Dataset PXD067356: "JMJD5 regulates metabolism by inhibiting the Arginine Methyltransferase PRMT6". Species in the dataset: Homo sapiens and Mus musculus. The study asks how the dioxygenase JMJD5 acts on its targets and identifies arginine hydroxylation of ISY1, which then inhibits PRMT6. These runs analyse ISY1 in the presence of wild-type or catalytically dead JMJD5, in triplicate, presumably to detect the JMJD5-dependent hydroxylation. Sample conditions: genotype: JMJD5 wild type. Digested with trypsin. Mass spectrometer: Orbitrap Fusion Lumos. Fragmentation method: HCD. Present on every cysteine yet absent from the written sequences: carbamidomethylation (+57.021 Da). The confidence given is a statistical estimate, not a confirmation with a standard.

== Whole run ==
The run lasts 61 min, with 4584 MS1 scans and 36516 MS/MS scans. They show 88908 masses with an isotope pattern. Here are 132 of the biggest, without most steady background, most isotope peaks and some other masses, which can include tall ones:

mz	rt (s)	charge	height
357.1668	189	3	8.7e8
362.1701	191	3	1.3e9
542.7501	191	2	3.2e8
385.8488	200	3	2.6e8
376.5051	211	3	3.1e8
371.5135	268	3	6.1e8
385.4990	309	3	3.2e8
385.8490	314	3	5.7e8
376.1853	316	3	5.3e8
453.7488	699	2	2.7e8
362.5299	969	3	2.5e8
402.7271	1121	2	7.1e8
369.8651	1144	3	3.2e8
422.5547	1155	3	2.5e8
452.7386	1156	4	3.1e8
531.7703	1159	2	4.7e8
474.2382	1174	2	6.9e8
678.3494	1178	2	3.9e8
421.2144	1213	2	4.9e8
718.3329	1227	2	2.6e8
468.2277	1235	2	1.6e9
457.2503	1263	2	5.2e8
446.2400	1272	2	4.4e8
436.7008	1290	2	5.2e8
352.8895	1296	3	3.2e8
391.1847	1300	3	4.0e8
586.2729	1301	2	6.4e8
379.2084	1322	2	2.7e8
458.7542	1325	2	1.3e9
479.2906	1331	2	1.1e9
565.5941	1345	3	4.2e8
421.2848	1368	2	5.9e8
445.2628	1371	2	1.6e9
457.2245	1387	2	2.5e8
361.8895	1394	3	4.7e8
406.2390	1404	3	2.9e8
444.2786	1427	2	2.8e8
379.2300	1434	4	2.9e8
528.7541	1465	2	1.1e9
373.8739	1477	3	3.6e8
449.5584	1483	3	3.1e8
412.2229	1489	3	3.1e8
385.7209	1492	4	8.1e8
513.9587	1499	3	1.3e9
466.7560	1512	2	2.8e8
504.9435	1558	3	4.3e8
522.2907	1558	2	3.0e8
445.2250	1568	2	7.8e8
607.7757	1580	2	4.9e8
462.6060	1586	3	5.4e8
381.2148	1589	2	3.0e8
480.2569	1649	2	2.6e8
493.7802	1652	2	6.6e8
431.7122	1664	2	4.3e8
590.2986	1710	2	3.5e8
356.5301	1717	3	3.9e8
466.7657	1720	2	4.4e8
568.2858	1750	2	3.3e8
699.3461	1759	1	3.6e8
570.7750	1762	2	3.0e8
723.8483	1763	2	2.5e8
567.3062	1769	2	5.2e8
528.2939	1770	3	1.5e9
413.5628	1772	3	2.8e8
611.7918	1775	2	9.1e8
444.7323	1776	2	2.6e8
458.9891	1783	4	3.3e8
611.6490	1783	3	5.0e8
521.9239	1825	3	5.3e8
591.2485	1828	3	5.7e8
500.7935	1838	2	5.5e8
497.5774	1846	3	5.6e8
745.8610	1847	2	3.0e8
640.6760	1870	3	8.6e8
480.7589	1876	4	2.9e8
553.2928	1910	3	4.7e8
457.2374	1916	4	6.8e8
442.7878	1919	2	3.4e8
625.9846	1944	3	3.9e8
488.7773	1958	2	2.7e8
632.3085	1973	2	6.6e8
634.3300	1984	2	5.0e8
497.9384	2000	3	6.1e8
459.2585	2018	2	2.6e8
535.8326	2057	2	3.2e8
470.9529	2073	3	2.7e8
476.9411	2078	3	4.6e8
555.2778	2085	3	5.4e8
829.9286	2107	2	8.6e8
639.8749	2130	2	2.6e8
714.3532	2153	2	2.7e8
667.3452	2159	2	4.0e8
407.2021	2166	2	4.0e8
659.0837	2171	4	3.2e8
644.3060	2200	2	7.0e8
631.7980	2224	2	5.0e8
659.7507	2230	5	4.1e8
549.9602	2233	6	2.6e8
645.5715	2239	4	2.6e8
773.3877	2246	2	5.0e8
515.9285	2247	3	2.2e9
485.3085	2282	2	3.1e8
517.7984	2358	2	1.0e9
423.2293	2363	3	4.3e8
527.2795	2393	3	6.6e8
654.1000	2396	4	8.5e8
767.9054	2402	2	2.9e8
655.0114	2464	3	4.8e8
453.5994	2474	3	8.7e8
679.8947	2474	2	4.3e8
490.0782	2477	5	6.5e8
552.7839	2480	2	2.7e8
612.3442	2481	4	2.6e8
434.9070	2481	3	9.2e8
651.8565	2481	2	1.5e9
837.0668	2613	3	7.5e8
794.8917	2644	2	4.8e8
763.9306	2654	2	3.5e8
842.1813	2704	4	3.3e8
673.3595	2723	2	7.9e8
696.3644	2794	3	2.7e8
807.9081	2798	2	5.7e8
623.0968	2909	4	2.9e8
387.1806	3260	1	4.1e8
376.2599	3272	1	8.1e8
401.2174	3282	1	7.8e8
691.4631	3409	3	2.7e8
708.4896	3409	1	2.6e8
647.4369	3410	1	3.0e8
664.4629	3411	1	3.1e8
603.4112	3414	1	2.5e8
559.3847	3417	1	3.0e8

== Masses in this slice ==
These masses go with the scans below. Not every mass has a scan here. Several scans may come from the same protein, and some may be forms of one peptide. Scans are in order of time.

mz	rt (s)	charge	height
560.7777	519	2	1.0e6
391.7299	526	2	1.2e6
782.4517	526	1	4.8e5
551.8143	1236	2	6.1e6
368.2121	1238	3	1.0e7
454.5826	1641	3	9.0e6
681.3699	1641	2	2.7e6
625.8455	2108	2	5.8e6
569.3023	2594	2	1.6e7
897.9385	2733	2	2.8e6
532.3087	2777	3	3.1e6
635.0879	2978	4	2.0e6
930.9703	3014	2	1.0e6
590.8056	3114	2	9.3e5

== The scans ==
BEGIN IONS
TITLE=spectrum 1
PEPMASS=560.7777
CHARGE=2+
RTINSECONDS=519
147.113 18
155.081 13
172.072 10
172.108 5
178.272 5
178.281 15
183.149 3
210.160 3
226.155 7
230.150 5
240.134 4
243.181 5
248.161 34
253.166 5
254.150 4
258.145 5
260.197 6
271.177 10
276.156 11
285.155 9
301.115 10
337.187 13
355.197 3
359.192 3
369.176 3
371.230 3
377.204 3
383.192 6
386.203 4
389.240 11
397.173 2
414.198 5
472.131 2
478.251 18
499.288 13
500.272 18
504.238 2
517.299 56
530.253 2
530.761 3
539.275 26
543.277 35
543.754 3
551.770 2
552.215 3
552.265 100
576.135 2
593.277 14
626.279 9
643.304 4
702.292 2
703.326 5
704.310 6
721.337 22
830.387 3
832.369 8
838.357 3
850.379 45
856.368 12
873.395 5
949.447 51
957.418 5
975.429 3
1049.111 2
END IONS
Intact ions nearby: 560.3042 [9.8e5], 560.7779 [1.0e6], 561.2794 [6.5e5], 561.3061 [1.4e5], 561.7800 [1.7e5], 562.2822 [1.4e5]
Annotated peaks:
y1: 147.113
y2: 248.161
y3: 377.204
y4: 478.251
y5: 593.277
y6: 721.337
y7: 850.379
y8: 949.447
b1: 172.108
b2: 271.177
b5: 643.304
b7: 873.395
y2-18: 230.150
y3-18: 359.192
y6-18: 703.326
y6-17: 704.310
y7-18: 832.369
b2-18: 253.166
b2-17: 254.150
b3-17: 383.192
b5-17: 626.279
b7-17: 856.368
b8-17: 957.418
a2: 243.181
p-18^2: 551.770
p-17^2: 552.265
Sequences that fit:
- (carb)-KVEQDTETK (confidence 90%)

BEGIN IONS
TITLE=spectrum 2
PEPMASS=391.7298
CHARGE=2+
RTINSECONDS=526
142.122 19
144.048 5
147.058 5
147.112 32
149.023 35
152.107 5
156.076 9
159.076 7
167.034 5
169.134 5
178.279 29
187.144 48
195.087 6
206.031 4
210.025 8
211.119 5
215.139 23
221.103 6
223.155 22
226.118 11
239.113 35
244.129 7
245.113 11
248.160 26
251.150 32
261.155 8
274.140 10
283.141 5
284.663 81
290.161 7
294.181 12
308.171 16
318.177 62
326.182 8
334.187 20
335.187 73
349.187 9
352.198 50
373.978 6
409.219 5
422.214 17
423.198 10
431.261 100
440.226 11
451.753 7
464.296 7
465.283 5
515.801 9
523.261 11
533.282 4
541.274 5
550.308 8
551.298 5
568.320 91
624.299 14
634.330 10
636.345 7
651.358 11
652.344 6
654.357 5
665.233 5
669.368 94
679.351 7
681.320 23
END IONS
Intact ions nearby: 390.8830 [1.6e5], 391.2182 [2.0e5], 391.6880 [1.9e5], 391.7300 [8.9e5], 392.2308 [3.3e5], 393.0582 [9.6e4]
Annotated peaks:
y1: 147.112
y2: 261.155
y3: 318.177
y4: 431.261
y5: 568.320
y5^2: 284.663
y6: 669.368
y6^2: 335.187
b2: 215.139
b3: 352.198
b4: 465.283
b6: 636.345
y2-17: 244.129
y5-17: 551.298
y6-18: 651.358
y6-17: 652.344
y6-18^2: 326.182
b3-18: 334.187
a2: 187.144
internal-TH-28: 211.119
internal-TH-18: 221.103
internal-HL-28: 223.155
internal-TH: 239.113
internal-HL: 251.150
internal-HLG: 308.171
internal-THLG: 409.219
internal-HLGN: 422.214
Sequences that fit:
- ITHLGNK (confidence 99%)

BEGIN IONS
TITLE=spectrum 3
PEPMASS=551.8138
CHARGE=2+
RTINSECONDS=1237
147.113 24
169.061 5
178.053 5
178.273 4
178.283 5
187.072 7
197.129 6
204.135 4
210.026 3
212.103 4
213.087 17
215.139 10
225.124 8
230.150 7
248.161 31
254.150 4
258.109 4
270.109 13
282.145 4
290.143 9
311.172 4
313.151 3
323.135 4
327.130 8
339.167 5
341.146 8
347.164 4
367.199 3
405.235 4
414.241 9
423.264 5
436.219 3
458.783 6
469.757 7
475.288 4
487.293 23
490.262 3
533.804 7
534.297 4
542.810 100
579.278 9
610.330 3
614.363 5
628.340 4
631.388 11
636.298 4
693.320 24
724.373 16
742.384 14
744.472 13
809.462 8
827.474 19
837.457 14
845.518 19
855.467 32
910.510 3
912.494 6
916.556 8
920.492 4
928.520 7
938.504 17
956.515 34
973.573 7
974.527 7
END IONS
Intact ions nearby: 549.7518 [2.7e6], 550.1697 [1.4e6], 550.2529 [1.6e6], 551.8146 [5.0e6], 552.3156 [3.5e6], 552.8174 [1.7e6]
Annotated peaks:
y1: 147.113
y2: 248.161
y4: 475.288
y5: 631.388
y6: 744.472
y7: 845.518
y7^2: 423.264
y8: 916.556
y8^2: 458.783
y9: 973.573
y9^2: 487.293
b2: 187.072
b3: 258.109
b6: 628.340
b7: 742.384
b8: 855.467
b9: 956.515
y2-18: 230.150
y5-17: 614.363
b2-18: 169.061
b4-18: 341.146
b6-18: 610.330
b7-18: 724.373
b8-18: 837.457
b9-18: 938.504
b9-18^2: 469.757
a8: 827.474
a9: 928.520
p-18^2: 542.810
internal-TI-18: 197.129
internal-TI: 215.139
Sequences that fit:
- EGATIRNITK (confidence 99%)

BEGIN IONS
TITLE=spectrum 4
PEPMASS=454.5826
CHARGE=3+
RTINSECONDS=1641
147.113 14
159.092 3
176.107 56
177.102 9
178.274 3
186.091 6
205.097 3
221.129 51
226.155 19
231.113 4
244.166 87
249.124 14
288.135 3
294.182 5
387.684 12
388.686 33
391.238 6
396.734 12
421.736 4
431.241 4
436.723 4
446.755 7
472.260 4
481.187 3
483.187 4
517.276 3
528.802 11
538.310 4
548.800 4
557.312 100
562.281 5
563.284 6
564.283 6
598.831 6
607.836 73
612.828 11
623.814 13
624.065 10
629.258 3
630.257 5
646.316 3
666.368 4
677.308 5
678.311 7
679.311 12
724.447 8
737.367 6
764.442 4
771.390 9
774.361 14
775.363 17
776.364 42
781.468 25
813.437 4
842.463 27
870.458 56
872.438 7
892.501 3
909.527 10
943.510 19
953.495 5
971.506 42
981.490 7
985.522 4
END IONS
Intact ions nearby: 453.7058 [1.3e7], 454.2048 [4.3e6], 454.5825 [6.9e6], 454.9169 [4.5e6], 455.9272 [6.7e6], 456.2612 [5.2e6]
Annotated peaks:
y1: 147.113
y2: 244.166
y6: 724.447
y7: 781.468
y7^2: 391.238
y8: 909.527
y9^2: 528.802
y10^2: 557.312
y11^2: 607.836
b2: 249.124
y2-18: 226.155
y7-17: 764.442
y8-17: 892.501
y8-17^2: 446.755
y10-17^2: 548.800
y11-18^2: 598.831
b2-18: 231.113
b3-18: 288.135
a2: 221.129
internal-GF-28: 177.102
internal-GF: 205.097
Sequences that fit:
- FTGFQGPRQVPK (confidence 99%)
Apparently also in the isolation window: MPDMHFK, 2+, precursor 453.20. Ions: y2 294.182, y3 431.241, y4 562.281, y5 677.308, y6 774.361

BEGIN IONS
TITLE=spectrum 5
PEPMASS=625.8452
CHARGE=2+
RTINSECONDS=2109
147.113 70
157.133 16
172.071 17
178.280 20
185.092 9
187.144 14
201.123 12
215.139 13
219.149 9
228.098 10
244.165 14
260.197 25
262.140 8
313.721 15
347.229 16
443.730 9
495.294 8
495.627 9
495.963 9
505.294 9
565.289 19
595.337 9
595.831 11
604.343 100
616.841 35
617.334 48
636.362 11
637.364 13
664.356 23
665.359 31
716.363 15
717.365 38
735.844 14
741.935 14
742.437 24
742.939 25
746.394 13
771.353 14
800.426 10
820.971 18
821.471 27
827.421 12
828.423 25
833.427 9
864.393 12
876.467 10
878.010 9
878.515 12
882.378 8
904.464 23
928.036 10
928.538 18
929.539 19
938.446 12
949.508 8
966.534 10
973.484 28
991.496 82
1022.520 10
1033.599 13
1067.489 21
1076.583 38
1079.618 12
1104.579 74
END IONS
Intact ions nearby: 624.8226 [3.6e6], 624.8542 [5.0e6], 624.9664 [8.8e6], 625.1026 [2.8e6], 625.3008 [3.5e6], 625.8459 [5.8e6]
Annotated peaks:
y1: 147.113
y2: 260.197
y3: 347.229
y5: 505.294
y9: 966.534
y10: 1079.618
b1: 172.071
b6: 746.394
b7: 833.427
b8: 904.464
b9: 991.496
b10: 1104.579
y9-17: 949.508
b8-18^2: 443.730
b9-18: 973.484
a8: 876.467
a10: 1076.583
p-18^2: 616.841
p-17^2: 617.334
Sequences that fit:
- (carb)-QLSRFASASIK (confidence 90%)

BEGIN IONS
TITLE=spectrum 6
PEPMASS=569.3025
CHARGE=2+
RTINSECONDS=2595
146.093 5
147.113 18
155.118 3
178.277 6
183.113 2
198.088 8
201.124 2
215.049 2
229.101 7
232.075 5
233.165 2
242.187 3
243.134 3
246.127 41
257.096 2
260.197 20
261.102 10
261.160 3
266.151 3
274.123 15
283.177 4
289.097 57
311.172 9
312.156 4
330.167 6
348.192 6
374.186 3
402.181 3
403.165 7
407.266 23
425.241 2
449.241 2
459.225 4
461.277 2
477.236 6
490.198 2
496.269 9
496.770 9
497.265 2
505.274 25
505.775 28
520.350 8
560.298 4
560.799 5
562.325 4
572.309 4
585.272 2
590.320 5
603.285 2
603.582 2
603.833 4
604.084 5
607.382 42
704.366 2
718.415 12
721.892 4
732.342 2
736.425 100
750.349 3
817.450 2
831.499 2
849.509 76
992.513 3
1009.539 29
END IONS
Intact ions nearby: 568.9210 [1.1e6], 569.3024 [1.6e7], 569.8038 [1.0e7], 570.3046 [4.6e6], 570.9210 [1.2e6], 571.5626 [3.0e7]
Annotated peaks:
y1: 147.113
y2: 260.197
y3: 407.266
y4: 520.350
y5: 607.382
y6: 736.425
y7: 849.509
y8: 1009.539
y8^2: 505.274
b3: 289.097
b4: 402.181
y2-18: 242.187
y6-18: 718.415
y7-18: 831.499
y8-17: 992.513
y8-18^2: 496.269
a3: 261.102
a4: 374.186
p-18^2: 560.298
internal-SL-18: 183.113
internal-SL: 201.124
internal-AC: 232.075
internal-LF-28: 233.165
internal-LE: 243.134
internal-CL-28: 246.127
internal-LF: 261.160
internal-CL: 274.123
internal-LES-18: 312.156
internal-LES: 330.167
internal-SLF: 348.192
internal-CLE: 403.165
internal-SLFL: 461.277
internal-ESLF: 477.236
internal-CLES: 490.198
y8-18^2+i: 496.770
y8^2+i: 505.775
p-18^2+i: 560.799
Sequences that fit:
- GACLESLFLK (confidence 99%)

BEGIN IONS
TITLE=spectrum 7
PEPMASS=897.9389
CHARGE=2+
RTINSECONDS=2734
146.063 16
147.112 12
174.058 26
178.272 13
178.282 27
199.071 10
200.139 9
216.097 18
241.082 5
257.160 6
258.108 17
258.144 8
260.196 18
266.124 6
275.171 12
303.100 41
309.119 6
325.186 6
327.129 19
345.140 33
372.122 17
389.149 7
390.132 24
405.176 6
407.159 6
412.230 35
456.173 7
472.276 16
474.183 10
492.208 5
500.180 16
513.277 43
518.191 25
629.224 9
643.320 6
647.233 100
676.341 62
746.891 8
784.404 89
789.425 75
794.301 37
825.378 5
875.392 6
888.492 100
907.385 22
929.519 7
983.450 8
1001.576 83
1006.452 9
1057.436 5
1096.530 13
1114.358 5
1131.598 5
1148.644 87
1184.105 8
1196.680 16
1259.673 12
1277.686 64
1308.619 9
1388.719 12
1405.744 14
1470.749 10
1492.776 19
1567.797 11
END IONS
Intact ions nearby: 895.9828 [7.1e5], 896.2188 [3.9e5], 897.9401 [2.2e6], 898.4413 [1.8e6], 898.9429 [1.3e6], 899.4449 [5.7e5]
Annotated peaks:
y1: 147.112
y2: 275.171
y3: 412.230
y4: 513.277
y5: 676.341
y6: 789.425
y7: 888.492
y8: 1001.576
y9: 1148.644
y10: 1277.686
y11: 1405.744
y12: 1492.776
y12^2: 746.891
b1: 174.058
b2: 303.100
b3: 390.132
b4: 518.191
b5: 647.233
b6: 794.301
b7: 907.385
b8: 1006.452
y2-18: 257.160
y2-17: 258.144
y10-18: 1259.673
y11-17: 1388.719
b3-18: 372.122
b4-18: 500.180
b5-18: 629.224
a1: 146.063
internal-SQ: 216.097
internal-QE: 258.108
internal-HQ: 266.124
internal-ESQ-18: 327.129
internal-ESQ: 345.140
internal-QEF: 405.176
internal-ESQE: 474.183
internal-SQEF: 492.208
Sequences that fit:
- (ac)-MESQEFIVLYTHQK (confidence 99%)

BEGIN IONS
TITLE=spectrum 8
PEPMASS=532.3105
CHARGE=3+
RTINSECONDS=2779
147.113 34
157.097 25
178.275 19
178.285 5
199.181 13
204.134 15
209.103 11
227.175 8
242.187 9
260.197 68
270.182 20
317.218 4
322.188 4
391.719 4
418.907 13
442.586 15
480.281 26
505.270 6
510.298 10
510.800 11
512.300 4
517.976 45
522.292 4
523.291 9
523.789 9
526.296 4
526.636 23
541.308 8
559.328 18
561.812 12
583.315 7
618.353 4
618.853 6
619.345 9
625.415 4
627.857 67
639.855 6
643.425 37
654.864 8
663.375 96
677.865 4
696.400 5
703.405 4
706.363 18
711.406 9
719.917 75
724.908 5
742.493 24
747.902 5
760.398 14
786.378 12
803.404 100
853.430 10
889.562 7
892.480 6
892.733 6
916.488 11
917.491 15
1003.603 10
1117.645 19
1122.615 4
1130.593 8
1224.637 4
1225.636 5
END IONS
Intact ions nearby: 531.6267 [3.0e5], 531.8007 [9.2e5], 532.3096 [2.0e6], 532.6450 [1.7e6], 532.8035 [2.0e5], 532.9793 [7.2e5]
Annotated peaks:
y1: 147.113
y2: 204.134
y3: 317.218
y6: 643.425
y7: 742.493
y8: 889.562
y9: 1003.603
y10: 1117.645
y10^2: 559.328
y11^2: 627.857
y11^3: 418.907
y12^2: 663.375
y12^3: 442.586
y13^2: 719.917
y13^3: 480.281
b1: 157.097
b2: 270.182
b6: 706.363
b7: 853.430
b10^2: 583.315
b11^2: 639.855
b12^2: 696.400
b13^2: 724.908
y11-17^2: 619.345
y12-17^2: 654.864
y13-17^2: 711.406
a2: 242.187
p-17^3: 526.636
internal-LI-28: 199.181
internal-AH: 209.103
internal-LI: 227.175
internal-LAH: 322.188
Sequences that fit:
- (carb)-ILAHNNFVGRLIGK (confidence 85%)

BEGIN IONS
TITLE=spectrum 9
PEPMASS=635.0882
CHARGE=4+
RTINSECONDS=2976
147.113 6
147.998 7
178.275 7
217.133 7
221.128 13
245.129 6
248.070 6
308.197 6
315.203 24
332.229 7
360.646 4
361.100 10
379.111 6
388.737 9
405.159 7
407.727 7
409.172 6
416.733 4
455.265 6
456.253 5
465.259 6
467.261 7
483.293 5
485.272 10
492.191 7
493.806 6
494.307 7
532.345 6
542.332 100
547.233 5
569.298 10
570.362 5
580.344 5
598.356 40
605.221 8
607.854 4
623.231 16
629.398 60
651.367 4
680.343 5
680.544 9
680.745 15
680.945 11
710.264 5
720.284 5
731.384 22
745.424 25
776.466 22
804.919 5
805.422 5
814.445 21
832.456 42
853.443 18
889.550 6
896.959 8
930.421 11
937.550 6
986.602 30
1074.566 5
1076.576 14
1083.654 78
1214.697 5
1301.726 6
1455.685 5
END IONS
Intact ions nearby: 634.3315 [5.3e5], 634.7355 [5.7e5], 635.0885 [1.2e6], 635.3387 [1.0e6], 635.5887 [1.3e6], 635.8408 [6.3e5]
Annotated peaks:
y1: 147.113
y3: 332.229
y5: 532.345
y6: 629.398
y6^2: 315.203
y7: 776.466
y7^2: 388.737
y8: 889.550
y9: 986.602
y9^2: 493.806
y10: 1083.654
y10^2: 542.332
y11: 1214.697
y11^2: 607.854
y12: 1301.726
y12^2: 651.367
y13^2: 731.384
y14^2: 804.919
y15^2: 853.443
y15^3: 569.298
y16^2: 896.959
b5: 485.272
b6: 598.356
b7: 745.424
b8: 832.456
b8^2: 416.733
b9^2: 465.259
b10: 1076.576
b5-18: 467.261
b6-18: 580.344
b8-18: 814.445
b8-18^2: 407.727
b9-18^2: 456.253
a6: 570.362
internal-PF-28: 217.133
internal-PF: 245.129
internal-CS: 248.070
internal-PPL: 308.197
internal-CSM-18: 361.100
internal-CSM: 379.111
internal-PFC: 405.159
internal-PPLF: 455.265
internal-PTVGK: 483.293
internal-SPFC: 492.191
internal-PFCSM: 623.231
internal-PFCSMP: 720.284
y9^2+i: 494.307
y14^2+i: 805.422
Sequences that fit:
- KTGPTIFSPFCSMPPLFPTVGKK (confidence 99%)

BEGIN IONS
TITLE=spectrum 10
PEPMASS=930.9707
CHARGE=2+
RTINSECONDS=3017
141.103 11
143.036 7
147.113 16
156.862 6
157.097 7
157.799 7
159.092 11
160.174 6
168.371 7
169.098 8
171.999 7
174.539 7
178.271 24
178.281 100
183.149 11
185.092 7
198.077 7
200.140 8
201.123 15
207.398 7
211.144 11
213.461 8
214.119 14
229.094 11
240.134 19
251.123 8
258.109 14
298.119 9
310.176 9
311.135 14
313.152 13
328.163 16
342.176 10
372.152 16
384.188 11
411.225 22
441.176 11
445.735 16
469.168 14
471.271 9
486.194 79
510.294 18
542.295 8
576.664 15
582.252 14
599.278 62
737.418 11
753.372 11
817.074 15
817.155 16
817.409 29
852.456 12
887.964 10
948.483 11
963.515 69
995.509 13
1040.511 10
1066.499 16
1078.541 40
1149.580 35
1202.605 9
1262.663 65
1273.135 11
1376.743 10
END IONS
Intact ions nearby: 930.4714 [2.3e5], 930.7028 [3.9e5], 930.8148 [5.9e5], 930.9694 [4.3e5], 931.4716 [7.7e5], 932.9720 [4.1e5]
Annotated peaks:
y1: 147.113
y2: 310.176
y3: 411.225
y4: 510.294
y6: 737.418
y8: 963.515
y9: 1078.541
y10: 1149.580
y11: 1262.663
b2: 258.109
b3: 372.152
b4: 486.194
b5: 599.278
b4-17: 469.168
b5-17: 582.252
internal-VT: 201.123
internal-VN: 214.119
internal-NN: 229.094
internal-VNN: 328.163
internal-NNI: 342.176
Sequences that fit:
- (carb)-DVNNILADPENIVTYK (confidence 80%)

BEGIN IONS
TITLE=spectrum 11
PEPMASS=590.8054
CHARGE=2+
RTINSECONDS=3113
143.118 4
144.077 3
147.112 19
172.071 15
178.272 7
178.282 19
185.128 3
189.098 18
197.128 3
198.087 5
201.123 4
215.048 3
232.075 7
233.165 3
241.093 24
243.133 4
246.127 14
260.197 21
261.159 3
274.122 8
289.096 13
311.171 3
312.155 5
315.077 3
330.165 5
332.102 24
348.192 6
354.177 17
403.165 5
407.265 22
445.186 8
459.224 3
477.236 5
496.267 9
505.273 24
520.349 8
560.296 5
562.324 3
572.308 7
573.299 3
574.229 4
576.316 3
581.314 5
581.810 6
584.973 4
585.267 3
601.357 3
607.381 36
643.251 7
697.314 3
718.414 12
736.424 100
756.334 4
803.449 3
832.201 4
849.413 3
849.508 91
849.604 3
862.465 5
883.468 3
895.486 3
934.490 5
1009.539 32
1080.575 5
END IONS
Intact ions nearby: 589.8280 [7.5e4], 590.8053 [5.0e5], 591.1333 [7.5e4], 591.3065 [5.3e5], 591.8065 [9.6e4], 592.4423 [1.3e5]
Compared with scan 6, the neutral mass is about 43.01 Da heavier. Shared peaks include scan 6's y2, y3, y4, y5, y6, y7, y8 and y8^2. Shifted by that mass: scan 6's b3 to 332.102, b4 to 445.186.
Annotated peaks:
y1: 147.112
y2: 260.197
y3: 407.265
y4: 520.349
y5: 607.381
y6: 736.424
y7: 849.508
y8: 1009.539
y8^2: 505.273
y9: 1080.575
b2: 172.071
b3: 332.102
b4: 445.186
b5: 574.229
y6-18: 718.414
y8-18^2: 496.267
b6-18: 643.251
b7-18: 756.334
a2: 144.077
internal-SL: 201.123
internal-AC: 232.075
internal-LF-28: 233.165
internal-LE: 243.133
internal-CL-28: 246.127
internal-LF: 261.159
internal-CL: 274.122
internal-LES-18: 312.155
internal-LES: 330.165
internal-SLF: 348.192
internal-CLE: 403.165
internal-ESLF: 477.236
Sequences that fit:
- (carb)-GACLESLFLK (confidence 85%)

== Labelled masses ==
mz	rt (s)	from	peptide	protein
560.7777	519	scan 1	(carb)-KVEQDTETK	IGF2BP1
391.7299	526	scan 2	ITHLGNK	ZGRF1
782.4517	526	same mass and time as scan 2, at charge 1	ITHLGNK	ZGRF1
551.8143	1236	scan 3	EGATIRNITK	IGF2BP1 (or a close relative)
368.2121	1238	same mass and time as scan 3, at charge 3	EGATIRNITK	IGF2BP1 (or a close relative)
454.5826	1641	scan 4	FTGFQGPRQVPK	ZGRF1
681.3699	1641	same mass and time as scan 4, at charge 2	FTGFQGPRQVPK	ZGRF1
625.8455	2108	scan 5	(carb)-QLSRFASASIK	IGF2BP1
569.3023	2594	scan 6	GACLESLFLK	ZGRF1
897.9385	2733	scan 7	(ac)-MESQEFIVLYTHQK	ZGRF1
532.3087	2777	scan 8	(carb)-ILAHNNFVGRLIGK	IGF2BP1 (or a close relative)
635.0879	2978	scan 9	KTGPTIFSPFCSMPPLFPTVGKK	ZGRF1
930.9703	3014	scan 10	(carb)-DVNNILADPENIVTYK (uncertain)	ZGRF1, if the peptide is right
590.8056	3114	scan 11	(carb)-GACLESLFLK	ZGRF1

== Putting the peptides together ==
- Scans 1, 3, 5 and 8: 4 peptides of Insulin-like growth factor 2 mRNA-binding protein 1 (IGF2BP1, Q9NZI8). These scans cover residues 214-223, 281-294, 301-309 and 430-440 of its 577 residues. 2 of the peptides could also come from a close relative.
- Scans 2, 4, 6, 7, 9 and 11: 5 peptides of 5'-3' DNA helicase ZGRF1 (ZGRF1, Q86YA3). These scans cover residues 1-14, 28-34, 42-51, 116-127 and 145-167 of its 2104 residues. Scan 10 may belong here too.